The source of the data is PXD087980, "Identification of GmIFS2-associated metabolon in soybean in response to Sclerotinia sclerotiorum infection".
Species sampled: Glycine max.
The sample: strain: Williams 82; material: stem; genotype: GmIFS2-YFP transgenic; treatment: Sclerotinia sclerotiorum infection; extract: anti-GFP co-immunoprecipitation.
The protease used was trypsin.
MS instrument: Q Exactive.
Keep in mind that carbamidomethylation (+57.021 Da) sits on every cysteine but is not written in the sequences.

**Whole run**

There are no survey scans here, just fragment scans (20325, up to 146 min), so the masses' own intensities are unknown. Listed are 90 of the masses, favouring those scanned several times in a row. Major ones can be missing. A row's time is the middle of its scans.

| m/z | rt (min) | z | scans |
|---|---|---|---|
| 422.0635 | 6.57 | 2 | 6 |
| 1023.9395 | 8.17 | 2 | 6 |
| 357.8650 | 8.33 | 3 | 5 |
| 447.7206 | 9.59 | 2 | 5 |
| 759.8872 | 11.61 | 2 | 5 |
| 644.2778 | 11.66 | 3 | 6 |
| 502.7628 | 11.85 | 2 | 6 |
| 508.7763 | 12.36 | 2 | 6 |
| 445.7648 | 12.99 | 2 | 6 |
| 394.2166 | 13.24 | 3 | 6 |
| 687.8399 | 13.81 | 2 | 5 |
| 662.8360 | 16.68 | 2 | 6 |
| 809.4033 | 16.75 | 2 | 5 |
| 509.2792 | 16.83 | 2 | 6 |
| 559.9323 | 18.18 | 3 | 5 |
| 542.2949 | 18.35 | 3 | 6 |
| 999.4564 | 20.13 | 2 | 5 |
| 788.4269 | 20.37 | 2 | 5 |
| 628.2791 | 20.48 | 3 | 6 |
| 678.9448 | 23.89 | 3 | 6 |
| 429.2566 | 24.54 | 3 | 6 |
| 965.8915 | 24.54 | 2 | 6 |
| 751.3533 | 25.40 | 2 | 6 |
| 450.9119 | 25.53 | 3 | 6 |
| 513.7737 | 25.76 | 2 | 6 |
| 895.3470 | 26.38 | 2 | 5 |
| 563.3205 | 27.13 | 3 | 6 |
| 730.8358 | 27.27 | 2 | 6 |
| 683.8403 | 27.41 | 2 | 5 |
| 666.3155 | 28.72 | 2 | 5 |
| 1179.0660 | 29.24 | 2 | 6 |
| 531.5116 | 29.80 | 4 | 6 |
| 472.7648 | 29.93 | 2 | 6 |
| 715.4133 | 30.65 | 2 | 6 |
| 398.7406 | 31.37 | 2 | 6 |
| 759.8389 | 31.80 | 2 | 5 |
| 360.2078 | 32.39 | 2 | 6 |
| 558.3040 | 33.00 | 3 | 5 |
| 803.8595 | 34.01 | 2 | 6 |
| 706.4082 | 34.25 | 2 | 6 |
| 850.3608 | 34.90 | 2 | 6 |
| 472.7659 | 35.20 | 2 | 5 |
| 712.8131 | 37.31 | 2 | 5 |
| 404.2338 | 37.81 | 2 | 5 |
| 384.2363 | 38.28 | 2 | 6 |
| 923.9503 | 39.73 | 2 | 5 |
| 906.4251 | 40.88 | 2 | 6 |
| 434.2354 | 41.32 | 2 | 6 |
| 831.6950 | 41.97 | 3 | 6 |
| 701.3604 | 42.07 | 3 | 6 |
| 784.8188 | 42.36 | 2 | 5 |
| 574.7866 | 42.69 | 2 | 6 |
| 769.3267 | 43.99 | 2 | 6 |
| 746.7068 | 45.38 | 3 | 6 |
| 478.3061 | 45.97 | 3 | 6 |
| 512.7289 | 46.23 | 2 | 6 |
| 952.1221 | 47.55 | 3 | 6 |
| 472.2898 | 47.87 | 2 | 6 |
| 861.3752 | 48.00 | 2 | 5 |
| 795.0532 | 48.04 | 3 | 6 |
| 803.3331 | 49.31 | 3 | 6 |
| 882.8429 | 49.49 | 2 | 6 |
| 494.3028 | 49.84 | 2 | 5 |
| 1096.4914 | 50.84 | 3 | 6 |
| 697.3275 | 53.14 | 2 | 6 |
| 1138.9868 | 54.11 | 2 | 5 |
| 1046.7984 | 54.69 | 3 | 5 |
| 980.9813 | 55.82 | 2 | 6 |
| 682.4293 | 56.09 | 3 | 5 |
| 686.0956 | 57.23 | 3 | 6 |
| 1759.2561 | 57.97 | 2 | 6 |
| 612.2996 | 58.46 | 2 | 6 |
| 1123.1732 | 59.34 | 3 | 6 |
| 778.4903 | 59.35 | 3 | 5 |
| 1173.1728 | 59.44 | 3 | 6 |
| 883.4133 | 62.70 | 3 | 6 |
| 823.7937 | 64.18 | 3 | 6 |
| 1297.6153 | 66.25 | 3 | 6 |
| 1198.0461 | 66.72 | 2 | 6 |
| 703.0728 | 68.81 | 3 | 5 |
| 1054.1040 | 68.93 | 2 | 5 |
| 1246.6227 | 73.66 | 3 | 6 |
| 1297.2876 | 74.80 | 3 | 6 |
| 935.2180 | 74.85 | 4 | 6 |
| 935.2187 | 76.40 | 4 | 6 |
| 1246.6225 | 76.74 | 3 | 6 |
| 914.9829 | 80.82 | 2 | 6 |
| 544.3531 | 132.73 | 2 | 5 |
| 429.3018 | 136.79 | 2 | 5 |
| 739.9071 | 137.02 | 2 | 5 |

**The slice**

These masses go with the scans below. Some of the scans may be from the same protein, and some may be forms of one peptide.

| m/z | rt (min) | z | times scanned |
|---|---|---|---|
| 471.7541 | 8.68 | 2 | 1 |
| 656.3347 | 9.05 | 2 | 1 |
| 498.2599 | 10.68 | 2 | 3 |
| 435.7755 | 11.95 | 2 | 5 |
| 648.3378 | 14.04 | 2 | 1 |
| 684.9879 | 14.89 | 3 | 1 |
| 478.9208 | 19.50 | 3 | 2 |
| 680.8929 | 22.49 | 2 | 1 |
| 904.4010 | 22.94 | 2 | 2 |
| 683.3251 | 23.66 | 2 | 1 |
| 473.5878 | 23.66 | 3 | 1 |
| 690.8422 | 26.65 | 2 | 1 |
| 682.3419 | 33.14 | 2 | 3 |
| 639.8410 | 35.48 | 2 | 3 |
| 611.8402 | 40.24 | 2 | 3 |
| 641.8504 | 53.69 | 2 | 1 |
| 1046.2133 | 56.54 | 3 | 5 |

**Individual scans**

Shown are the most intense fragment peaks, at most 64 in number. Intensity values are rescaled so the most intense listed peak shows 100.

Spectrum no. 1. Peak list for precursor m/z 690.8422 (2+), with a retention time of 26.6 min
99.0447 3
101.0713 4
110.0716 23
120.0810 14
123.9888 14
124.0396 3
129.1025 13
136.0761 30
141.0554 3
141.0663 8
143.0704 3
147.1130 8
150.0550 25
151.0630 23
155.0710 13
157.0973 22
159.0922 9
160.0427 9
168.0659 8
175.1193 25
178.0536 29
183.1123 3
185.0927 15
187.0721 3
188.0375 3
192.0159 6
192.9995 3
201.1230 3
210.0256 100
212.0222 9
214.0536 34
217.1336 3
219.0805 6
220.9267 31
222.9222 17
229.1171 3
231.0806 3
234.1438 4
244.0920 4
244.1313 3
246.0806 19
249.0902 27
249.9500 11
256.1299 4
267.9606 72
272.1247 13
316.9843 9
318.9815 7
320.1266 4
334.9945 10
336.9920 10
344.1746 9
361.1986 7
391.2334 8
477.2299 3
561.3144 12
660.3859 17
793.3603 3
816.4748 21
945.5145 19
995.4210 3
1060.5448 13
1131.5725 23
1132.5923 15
Best hit: TM[Oxidation]ADEGVVSLWR picked at isotope +1
Confidence in the match: very likely, 90%
Source protein: a variant or close relative of ADP/ATP translocase (LOC100789942, I1MJN2)
Fragment ions:
imm. W 159.0922
y1 175.1193
b2-CH4SO 185.0927
b2-H2O 231.0806
b2 249.0902
b3-CH4SO 256.1299
b3 320.1266
y2-NH3 344.1746
y2 361.1986
y4 561.3144
y5 660.3859
y7 816.4748
y8 945.5145
y9 1060.5448
y10 1131.5725

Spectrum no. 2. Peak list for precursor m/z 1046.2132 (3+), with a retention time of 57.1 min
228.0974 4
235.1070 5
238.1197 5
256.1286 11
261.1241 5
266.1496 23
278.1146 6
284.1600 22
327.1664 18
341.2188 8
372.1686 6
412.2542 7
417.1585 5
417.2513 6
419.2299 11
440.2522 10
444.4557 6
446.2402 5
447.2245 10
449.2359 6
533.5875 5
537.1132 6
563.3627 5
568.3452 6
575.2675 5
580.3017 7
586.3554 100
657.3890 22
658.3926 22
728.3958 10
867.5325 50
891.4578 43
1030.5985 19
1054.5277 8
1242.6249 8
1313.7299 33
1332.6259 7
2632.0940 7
Best hit: not identified

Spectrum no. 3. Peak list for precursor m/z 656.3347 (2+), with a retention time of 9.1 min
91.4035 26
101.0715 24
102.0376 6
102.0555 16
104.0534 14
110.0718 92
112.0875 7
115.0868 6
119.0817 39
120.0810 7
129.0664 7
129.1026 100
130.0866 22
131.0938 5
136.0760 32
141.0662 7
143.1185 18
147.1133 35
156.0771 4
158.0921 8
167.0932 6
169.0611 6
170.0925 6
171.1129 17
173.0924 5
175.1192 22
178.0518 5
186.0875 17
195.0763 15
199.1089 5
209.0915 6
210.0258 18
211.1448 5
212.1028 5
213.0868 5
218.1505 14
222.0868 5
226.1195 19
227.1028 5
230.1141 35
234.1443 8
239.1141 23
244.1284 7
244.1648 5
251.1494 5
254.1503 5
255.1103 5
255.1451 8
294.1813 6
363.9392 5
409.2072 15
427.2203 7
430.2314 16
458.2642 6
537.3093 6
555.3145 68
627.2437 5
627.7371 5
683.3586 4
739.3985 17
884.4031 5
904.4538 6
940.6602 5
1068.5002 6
Best hit: TQNASAPSPPVDK
Confidence in the match: very likely, 90%
Source protein: Protein SPIRAL1-like 1 (GLYMA_19G032000, A0A0R0ER52)
Fragment ions:
imm. Q 101.0715
y1-H2O 129.1026
y1-NH3 130.0866
y1 147.1133
b2-H2O 212.1028
b2-NH3 213.0868
b2 230.1141
y2-H2O 244.1284
int PPV 294.1813
int PPVD 409.2072
y4 458.2642
y5-H2O 537.3093
y5 555.3145
y7 739.3985

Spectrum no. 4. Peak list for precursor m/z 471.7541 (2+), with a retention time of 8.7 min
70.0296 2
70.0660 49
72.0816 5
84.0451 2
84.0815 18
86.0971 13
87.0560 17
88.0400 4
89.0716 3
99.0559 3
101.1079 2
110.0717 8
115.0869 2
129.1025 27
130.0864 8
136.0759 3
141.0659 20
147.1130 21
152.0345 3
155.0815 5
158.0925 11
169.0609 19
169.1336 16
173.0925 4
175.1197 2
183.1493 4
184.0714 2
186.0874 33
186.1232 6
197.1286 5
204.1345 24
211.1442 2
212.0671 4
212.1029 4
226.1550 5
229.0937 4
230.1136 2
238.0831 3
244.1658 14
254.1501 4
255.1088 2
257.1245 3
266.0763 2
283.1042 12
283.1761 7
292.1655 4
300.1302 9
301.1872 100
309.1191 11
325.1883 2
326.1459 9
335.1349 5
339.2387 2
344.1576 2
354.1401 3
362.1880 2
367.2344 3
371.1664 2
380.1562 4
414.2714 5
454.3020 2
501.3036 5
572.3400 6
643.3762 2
Best hit: ANNAASLPGK
Confidence in the match: near certain, 99%
Source protein: Non-specific lipid-transfer protein (LOC100306510, I1J7P1)
Fragment ions:
imm. P 70.0660
imm. K-NH3 84.0815
imm. L/I 86.0971
imm. N 87.0560
imm. K 101.1079
y1-H2O 129.1025
y1-NH3 130.0864
y1 147.1130
int PG 155.0815
a2 158.0925
b2-NH3 169.0609
int LP-CO 183.1493
b2 186.0874
y2-H2O 186.1232
y2 204.1345
int LP 211.1442
int AAS-H2O 212.1029
int NN 229.0937
int AAS 230.1136
int NAA 257.1245
b3-NH3 283.1042
y3-H2O 283.1761
b3 300.1302
y3 301.1872
int NAAS 344.1576
b4-NH3 354.1401
b4 371.1664
y4 414.2714
y5 501.3036
y6 572.3400
y7 643.3762

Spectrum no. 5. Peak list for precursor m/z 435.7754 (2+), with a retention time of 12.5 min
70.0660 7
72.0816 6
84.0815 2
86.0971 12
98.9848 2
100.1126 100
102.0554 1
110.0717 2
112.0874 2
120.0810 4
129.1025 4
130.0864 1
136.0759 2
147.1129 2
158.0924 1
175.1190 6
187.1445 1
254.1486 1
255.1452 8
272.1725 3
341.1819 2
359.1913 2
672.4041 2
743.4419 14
Best hit: TLAISLPR
Confidence in the match: very likely, 90%
Source protein: Bifunctional inhibitor/plant lipid transfer protein/seed storage helical domain-containing protein (LOC100801252, A0A0R0LMP0)
Fragment ions:
imm. P 70.0660
imm. L/I 86.0971
imm. R-NH3 112.0874
y1-NH3 158.0924
y1 175.1190
a2 187.1445
y2-NH3 255.1452
y2 272.1725

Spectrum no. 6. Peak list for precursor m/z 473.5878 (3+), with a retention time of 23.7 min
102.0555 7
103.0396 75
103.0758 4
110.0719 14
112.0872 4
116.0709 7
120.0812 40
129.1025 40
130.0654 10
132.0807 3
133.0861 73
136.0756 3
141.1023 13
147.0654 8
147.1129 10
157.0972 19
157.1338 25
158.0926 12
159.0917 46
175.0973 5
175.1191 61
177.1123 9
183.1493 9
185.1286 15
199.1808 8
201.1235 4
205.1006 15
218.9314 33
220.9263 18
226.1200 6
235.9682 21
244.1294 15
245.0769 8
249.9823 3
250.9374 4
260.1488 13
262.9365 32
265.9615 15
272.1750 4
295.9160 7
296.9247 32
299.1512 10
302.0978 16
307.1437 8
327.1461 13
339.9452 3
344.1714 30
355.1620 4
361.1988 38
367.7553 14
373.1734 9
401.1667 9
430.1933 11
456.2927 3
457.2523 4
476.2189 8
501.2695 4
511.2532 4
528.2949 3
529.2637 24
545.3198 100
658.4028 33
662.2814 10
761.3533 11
Best hit: TMKDEGVIALWR
Confidence in the match: near certain, 99%
Source protein: a variant or close relative of ADP/ATP translocase (LOC100789942, I1MJN2)
Fragment ions:
imm. E 102.0555
imm. R-NH3 112.0872
y1-NH3 158.0926
imm. W 159.0917
y1 175.1191
a2 205.1006
int DEG 302.0978
y2-NH3 344.1714
int KDE-H2O 355.1620
y2 361.1988
int KDE 373.1734
int DEGV 401.1667
int KDEG 430.1933
y3-NH3 457.2523
b4 476.2189
y4-NH3 528.2949
y4 545.3198
y5 658.4028
b6 662.2814
b7 761.3533

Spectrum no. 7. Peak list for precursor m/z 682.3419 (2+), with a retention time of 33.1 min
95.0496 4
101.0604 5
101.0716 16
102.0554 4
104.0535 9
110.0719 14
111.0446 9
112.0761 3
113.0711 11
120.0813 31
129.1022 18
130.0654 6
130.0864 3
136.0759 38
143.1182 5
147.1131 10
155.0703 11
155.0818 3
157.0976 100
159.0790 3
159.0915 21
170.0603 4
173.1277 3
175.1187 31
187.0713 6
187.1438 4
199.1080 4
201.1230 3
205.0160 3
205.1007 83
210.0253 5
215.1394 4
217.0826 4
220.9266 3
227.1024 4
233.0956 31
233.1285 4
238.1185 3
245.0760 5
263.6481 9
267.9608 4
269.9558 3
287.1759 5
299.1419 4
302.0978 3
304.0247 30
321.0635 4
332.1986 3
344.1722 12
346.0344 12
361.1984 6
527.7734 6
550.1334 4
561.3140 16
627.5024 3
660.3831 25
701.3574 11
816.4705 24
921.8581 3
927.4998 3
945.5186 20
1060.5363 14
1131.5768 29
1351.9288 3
Best hit: TMADEGVVSLWR
Confidence in the match: near certain, 99%
Source protein: a variant or close relative of ADP/ATP translocase (LOC100789942, I1MJN2)
Fragment ions:
imm. E 102.0554
imm. M 104.0535
int GV-CO 129.1022
int GV 157.0976
imm. W 159.0915
int SL-CO 173.1277
y1 175.1187
int AD 187.0713
int SL 201.1230
a2 205.1007
int DE-CO 217.0826
b2 233.0956
int DE 245.0760
int DEG 302.0978
y2-NH3 344.1722
y2 361.1984
y4 561.3140
y5 660.3831
y7 816.4705
y8-H2O 927.4998
y8 945.5186
y9 1060.5363
y10 1131.5768

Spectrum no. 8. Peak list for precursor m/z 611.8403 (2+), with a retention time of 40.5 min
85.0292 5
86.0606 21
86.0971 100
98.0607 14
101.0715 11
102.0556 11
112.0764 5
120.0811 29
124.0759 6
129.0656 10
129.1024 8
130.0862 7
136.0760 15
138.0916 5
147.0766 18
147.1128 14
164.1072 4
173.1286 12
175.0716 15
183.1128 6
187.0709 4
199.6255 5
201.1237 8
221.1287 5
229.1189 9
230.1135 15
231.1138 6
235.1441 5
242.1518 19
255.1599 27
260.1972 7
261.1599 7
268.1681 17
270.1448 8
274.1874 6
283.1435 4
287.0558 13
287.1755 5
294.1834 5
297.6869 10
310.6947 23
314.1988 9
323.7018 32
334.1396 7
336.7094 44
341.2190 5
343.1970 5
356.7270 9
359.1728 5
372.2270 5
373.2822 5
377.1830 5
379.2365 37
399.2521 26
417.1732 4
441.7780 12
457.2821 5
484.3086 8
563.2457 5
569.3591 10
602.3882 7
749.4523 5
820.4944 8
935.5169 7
Best hit: SSLDAFTQILK
Confidence in the match: near certain, 99%
Source protein: ADP/ATP translocase (LOC100789942, I1MJN2)
Fragment ions:
imm. L/I 86.0971
imm. Q 101.0715
imm. F 120.0811
y1-H2O 129.1024
y1-NH3 130.0862
a2 147.0766
y1 147.1128
b2 175.0716
y2 260.1972
b3-H2O 270.1448
int DAF 334.1396
int TQI 343.1970
int FTQ-H2O 359.1728
y3 373.2822
int FTQ 377.1830
y4-NH3 484.3086
y5 602.3882
y6 749.4523
y7 820.4944
y8 935.5169

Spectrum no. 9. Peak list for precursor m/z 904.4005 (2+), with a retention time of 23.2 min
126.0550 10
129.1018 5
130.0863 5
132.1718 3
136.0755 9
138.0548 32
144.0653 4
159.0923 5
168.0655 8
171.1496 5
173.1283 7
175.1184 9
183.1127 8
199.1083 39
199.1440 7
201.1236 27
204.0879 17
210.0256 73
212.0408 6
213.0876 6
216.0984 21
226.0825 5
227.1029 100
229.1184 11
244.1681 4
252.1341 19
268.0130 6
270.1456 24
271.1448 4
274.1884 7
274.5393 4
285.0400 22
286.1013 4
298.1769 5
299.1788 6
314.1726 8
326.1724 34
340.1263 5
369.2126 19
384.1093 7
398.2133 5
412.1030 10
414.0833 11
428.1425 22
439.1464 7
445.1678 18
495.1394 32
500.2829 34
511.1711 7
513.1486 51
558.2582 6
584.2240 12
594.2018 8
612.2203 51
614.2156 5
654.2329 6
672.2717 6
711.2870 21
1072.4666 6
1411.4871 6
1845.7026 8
Best hit: no peptide assigned

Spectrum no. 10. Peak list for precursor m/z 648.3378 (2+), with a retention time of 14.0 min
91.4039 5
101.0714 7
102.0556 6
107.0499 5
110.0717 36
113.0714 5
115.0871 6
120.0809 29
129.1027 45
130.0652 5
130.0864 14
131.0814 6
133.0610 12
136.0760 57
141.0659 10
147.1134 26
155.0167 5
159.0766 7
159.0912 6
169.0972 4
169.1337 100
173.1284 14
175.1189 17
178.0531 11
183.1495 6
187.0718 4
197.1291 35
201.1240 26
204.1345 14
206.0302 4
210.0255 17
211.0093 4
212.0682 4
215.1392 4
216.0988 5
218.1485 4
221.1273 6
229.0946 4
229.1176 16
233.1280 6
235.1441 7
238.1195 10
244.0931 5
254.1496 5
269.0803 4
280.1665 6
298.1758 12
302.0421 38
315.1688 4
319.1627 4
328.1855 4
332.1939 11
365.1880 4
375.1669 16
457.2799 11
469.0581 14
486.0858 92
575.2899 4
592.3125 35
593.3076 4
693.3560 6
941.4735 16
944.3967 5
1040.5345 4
Best hit: GTPVTFTPYNAK
Confidence in the match: near certain, 99%
Source protein: Uncharacterized protein (LOC100527288, C6T3V8)
Fragment ions:
imm. F 120.0809
y1-H2O 129.1027
y1-NH3 130.0864
a2 131.0814
imm. Y 136.0760
b2-H2O 141.0659
y1 147.1134
b2 159.0766
y2-NH3 201.1240
y2 218.1485
b3-H2O 238.1195
int TPV-H2O 280.1665
int TPV 298.1758
y3-NH3 315.1688
y3 332.1939
int PYN 375.1669
y5-NH3 575.2899
y5 592.3125
y6 693.3560
y8 941.4735
y9 1040.5345

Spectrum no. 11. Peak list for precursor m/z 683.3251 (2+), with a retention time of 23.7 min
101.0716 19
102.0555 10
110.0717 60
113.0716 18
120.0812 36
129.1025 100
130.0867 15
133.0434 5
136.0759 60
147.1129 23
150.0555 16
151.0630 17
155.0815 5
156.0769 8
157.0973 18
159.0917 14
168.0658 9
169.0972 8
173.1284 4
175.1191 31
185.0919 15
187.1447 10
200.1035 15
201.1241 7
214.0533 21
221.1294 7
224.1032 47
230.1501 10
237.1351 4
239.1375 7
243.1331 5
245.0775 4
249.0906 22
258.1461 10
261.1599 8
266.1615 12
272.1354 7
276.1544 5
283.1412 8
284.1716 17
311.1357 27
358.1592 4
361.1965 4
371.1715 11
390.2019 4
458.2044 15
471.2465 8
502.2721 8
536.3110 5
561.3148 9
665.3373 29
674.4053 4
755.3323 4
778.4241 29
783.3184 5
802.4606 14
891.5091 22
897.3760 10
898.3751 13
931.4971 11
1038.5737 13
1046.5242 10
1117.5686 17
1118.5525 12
Best hit: TM[Oxidation]ADEGAISLWR
Confidence in the match: very likely, 90%
Source protein: ADP/ATP translocase (LOC100789942, I1MJN2)
Fragment ions:
imm. E 102.0555
imm. W 159.0917
y1 175.1191
b2-CH4SO 185.0919
b2 249.0906
y2 361.1965
y4 561.3148
y5 674.4053
y7 802.4606
y8 931.4971
y9 1046.5242
y10 1117.5686

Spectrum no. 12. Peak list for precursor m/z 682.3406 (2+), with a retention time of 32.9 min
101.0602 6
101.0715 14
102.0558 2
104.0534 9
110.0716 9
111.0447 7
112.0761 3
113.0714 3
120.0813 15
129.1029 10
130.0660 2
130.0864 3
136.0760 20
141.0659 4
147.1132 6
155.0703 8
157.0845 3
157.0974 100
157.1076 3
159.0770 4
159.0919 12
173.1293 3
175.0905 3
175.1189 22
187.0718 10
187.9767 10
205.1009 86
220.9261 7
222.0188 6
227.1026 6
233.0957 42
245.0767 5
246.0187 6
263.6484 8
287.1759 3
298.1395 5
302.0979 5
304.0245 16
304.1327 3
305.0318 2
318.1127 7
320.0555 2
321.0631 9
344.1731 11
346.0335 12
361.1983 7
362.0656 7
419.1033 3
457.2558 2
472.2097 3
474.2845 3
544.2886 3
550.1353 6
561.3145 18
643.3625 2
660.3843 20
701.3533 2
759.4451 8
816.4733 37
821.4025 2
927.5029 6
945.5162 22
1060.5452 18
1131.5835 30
Same precursor as scan 7 and at about the same time. Recurring here: scan 7's y1, y2, y4, y5, y7, y8, y9 and y10.
Best hit: TMADEGVVSLWR
Confidence in the match: near certain, 99%
Source protein: a variant or close relative of ADP/ATP translocase (LOC100789942, I1MJN2)
Fragment ions:
imm. E 102.0558
imm. M 104.0534
int GV-CO 129.1029
int GV 157.0974
y1-H2O 157.1076
int AD-CO 159.0770
imm. W 159.0919
y1 175.1189
int AD 187.0718
a2 205.1009
b2 233.0957
int DE 245.0767
int DEG 302.0979
b3 304.1327
int MAD 318.1127
y2-NH3 344.1731
y2 361.1983
y3-NH3 457.2558
y3 474.2845
y4-NH3 544.2886
y4 561.3145
y5-NH3 643.3625
y5 660.3843
y6 759.4451
y7 816.4733
y8-H2O 927.5029
y8 945.5162
y9 1060.5452
y10 1131.5835

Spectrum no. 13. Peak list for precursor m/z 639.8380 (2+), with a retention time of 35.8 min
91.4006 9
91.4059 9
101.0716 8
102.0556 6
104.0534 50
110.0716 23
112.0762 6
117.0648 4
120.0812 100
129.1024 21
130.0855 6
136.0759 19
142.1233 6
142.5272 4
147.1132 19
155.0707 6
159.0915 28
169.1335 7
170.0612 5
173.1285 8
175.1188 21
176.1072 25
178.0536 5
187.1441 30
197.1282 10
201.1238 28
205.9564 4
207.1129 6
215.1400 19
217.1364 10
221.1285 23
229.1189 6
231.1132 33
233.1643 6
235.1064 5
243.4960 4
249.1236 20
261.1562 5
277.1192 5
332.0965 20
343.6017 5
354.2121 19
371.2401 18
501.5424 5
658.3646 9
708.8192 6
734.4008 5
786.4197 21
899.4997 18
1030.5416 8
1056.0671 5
Best hit: FTMLQTWPVR
Confidence in the match: near certain, 99%
Source protein: V-type proton ATPase catalytic subunit A (LOC100814929, I1KG34)
Fragment ions:
imm. Q 101.0716
imm. M 104.0534
imm. F 120.0812
imm. W 159.0915
int PV-CO 169.1335
y1 175.1188
int PV 197.1282
a2 221.1285
b2-H2O 231.1132
b2 249.1236
y3-NH3 354.2121
y3 371.2401
y5 658.3646
y6 786.4197
y7 899.4997
y8 1030.5416

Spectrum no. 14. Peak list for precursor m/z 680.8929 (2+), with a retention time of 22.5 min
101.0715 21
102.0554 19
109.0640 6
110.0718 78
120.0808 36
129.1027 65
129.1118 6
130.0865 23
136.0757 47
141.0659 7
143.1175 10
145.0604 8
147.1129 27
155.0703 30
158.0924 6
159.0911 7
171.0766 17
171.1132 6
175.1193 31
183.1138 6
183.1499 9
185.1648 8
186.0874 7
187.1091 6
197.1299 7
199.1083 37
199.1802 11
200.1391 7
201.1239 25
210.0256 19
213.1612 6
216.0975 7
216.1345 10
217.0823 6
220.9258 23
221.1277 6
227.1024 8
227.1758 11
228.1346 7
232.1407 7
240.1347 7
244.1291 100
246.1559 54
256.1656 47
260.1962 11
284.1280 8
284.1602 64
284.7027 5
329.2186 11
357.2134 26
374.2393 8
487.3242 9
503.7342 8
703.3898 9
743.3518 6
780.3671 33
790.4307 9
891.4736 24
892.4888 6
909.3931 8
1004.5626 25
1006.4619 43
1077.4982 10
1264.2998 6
Best hit: SGVILTSTDLNIK
Confidence in the match: near certain, 99%
Source protein: Uncharacterized protein (LOC100527288, C6T3V8)
Fragment ions:
y1-H2O 129.1027
y1-NH3 130.0865
b2 145.0604
y1 147.1129
a3 216.1345
b3 244.1291
y2 260.1962
a4 329.2186
b4 357.2134
y3 374.2393
y4 487.3242
y7 790.4307
y8 891.4736
y9 1004.5626

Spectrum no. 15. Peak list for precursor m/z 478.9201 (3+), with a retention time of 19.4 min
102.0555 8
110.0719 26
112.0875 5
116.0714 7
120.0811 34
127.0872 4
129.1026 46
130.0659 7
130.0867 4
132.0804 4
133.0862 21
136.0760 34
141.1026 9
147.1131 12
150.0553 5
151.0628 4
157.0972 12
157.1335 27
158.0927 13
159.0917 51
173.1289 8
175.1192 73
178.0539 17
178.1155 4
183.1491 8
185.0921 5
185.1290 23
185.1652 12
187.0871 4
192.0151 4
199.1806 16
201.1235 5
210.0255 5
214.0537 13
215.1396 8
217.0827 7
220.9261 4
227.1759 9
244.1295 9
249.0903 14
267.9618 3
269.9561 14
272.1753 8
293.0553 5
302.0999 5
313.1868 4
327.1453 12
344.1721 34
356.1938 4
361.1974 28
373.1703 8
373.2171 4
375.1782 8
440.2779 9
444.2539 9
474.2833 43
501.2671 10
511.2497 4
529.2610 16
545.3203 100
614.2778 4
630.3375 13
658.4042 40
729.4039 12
Against scan 6, this peptide measures about 16.00 Da heavier. The peaks in common include scan 6's y1, y2, y4 and y5.
Best hit: TM[Oxidation]KDEGVIALWR
Confidence in the match: near certain, 99%
Source protein: a variant or close relative of ADP/ATP translocase (LOC100789942, I1MJN2)
Fragment ions:
imm. E 102.0555
imm. R-NH3 112.0875
int GV-CO 129.1026
int GV 157.0972
int IA-CO 157.1335
y1-NH3 158.0927
imm. W 159.0917
y1 175.1192
b2-CH4SO 185.0921
int IA 185.1290
int KD 244.1295
b2 249.0903
int DEG 302.0999
b3-CH4SO 313.1868
y2-NH3 344.1721
y2 361.1974
int KDE 373.1703
y3 474.2833
b10-NH3++ 529.2610
y4 545.3203
b6-CH4SO 614.2778
y5 658.4042

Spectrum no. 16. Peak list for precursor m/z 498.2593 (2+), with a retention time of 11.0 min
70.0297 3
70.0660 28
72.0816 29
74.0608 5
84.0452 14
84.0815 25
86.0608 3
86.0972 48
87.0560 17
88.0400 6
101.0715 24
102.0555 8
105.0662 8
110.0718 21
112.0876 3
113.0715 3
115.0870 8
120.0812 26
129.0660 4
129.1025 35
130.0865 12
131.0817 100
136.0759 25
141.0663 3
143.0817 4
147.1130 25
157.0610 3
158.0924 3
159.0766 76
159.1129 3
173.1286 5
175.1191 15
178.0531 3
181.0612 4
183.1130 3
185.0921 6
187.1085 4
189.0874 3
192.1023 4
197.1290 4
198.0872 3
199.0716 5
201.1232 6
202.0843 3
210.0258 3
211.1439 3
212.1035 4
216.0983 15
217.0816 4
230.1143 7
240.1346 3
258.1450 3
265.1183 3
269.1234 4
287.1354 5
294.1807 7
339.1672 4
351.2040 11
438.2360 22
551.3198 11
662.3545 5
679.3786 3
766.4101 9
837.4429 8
Best hit: SAASQISGFK
Confidence in the match: very likely, 90%
Source protein: Non-specific lipid-transfer protein (LOC100306510, I1J7P1)
Fragment ions:
imm. Q-NH3 84.0452
imm. K-NH3 84.0815
imm. L/I 86.0972
imm. Q 101.0715
int AA-CO 115.0870
imm. F 120.0812
y1-H2O 129.1025
y1-NH3 130.0865
a2 131.0817
b2-H2O 141.0663
int AA 143.0817
y1 147.1130
b2 159.0766
int IS-CO 173.1286
int IS-H2O 183.1130
int SQ-H2O 198.0872
int IS 201.1232
b3-H2O 212.1035
int SQ 216.0983
b3 230.1143
int ISG-H2O 240.1346
int ISG 258.1450
int ASQ-H2O 269.1234
int ASQ 287.1354
y2 294.1807
y3 351.2040
y4 438.2360
y5 551.3198
y6-NH3 662.3545
y6 679.3786
y7 766.4101
y8 837.4429

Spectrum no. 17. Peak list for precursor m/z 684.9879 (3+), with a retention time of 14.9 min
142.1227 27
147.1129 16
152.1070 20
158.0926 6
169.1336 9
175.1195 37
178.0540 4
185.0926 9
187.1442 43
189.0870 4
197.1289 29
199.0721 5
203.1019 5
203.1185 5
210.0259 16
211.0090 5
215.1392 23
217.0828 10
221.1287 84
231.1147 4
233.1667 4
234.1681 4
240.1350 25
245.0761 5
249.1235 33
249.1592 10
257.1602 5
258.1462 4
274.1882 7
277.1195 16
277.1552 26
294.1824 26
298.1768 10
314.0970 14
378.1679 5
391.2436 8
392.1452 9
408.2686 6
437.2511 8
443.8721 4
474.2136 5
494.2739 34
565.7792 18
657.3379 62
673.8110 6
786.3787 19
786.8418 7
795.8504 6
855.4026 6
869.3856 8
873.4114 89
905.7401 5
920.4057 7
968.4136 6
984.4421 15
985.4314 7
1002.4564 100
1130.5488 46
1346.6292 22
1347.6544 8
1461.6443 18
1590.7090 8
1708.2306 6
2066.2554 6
Best hit: LTTFEDSEKESEYGYVR
Confidence in the match: near certain, 99%
Source protein: V-type proton ATPase catalytic subunit A (LOC100814929, I1KG34)
Fragment ions:
y1-NH3 158.0926
y1 175.1195
int TT-H2O 185.0926
a2 187.1442
int SE-CO 189.0870
b2-H2O 197.1289
int SE-H2O 199.0721
int TT 203.1019
b2 215.1392
int SE 217.0828
int TF-CO 221.1287
int TF-H2O 231.1147
int EK-H2O 240.1350
int ED 245.0761
int TF 249.1235
y2-NH3 257.1602
int EK 258.1462
y2 274.1882
int FE 277.1195
b3-H2O 298.1768
int TFE 378.1679
int FED 392.1452
y3 437.2511
y4 494.2739
y9++ 565.7792
y5 657.3379
y11++ 673.8110
y6 786.3787
y13-H2O++ 786.8418
y13++ 795.8504
y7-H2O 855.4026
y14++ 869.3856
y7 873.4114
y8-H2O 984.4421
y8-NH3 985.4314
y8 1002.4564
y9 1130.5488
y11 1346.6292
y12 1461.6443
y13 1590.7090

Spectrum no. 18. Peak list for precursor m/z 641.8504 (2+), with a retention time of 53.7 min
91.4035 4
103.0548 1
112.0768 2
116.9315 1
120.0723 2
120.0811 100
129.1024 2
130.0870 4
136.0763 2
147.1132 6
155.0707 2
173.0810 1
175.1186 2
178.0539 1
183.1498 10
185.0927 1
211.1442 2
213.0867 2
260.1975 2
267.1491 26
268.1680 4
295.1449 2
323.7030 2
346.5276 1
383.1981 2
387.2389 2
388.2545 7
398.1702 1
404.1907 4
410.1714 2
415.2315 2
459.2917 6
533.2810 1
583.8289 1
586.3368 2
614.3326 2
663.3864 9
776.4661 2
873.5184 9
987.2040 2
Best hit: FFDPLGFAGAIK
Confidence in the match: very likely, 90%
Source protein: Chlorophyll a-b binding protein, chloroplastic (LOC100783223, I1KR46)
Fragment ions:
imm. F 120.0811
y1-H2O 129.1024
y1-NH3 130.0870
y1 147.1132
int PL-CO 183.1498
int DP-CO 185.0927
int PL 211.1442
int DP 213.0867
y2 260.1975
a2 267.1491
int PLG 268.1680
b2 295.1449
y4 388.2545
b3 410.1714
int PLGF 415.2315
y5 459.2917
y7 663.3864
y8 776.4661
y9 873.5184

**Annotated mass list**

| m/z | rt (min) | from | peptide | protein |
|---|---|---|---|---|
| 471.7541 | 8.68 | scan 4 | ANNAASLPGK | Non-specific lipid-transfer protein (I1J7P1) |
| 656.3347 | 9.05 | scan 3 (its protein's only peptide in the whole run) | TQNASAPSPPVDK | Protein SPIRAL1-like 1 (A0A0R0ER52) (rests on one peptide) |
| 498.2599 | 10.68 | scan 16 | SAASQISGFK | Non-specific lipid-transfer protein (I1J7P1) |
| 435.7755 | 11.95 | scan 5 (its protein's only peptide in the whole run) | TLAISLPR | Bifunctional inhibitor/plant lipid transfer protein/seed storage helical domain-containing protein (A0A0R0LMP0) (rests on one peptide) |
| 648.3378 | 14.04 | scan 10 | GTPVTFTPYNAK | Uncharacterized protein (C6T3V8) |
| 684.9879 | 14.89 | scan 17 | LTTFEDSEKESEYGYVR | V-type proton ATPase catalytic subunit A (I1KG34) |
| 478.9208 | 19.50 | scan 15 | TM[Oxidation]KDEGVIALWR | a variant or close relative of ADP/ATP translocase (I1MJN2) |
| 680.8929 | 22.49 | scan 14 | SGVILTSTDLNIK | Uncharacterized protein (C6T3V8) |
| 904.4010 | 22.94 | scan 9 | not assigned | - |
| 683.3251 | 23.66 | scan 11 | TM[Oxidation]ADEGAISLWR | ADP/ATP translocase (I1MJN2) |
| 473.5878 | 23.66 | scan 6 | TMKDEGVIALWR | a variant or close relative of ADP/ATP translocase (I1MJN2) |
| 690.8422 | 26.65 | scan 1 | TM[Oxidation]ADEGVVSLWR picked at isotope +1 | a variant or close relative of ADP/ATP translocase (I1MJN2) |
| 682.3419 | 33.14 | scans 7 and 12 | TMADEGVVSLWR | a variant or close relative of ADP/ATP translocase (I1MJN2) |
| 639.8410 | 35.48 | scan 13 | FTMLQTWPVR | V-type proton ATPase catalytic subunit A (I1KG34) |
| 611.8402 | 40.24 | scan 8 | SSLDAFTQILK | ADP/ATP translocase (I1MJN2) |
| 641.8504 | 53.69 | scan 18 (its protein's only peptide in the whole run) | FFDPLGFAGAIK | Chlorophyll a-b binding protein, chloroplastic (I1KR46) (rests on one peptide) |
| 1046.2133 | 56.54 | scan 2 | not assigned | - |

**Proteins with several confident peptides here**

- Scans 1, 6, 7, 8, 11, 12 and 15: 4 peptides of ADP/ATP translocase (LOC100789942, I1MJN2) or of its close relatives.
- Scans 4 and 16: 2 peptides of Non-specific lipid-transfer protein (LOC100306510, I1J7P1). These scans cover residues 79-98 of its 118 residues.
- Scans 10 and 14: 2 peptides of Uncharacterized protein (LOC100527288, C6T3V8). These scans cover residues 83-107 of its 204 residues.
- Scans 13 and 17: 2 peptides of V-type proton ATPase catalytic subunit A (LOC100814929, I1KG34). These scans cover residues 9-25 and 205-214 of its 623 residues.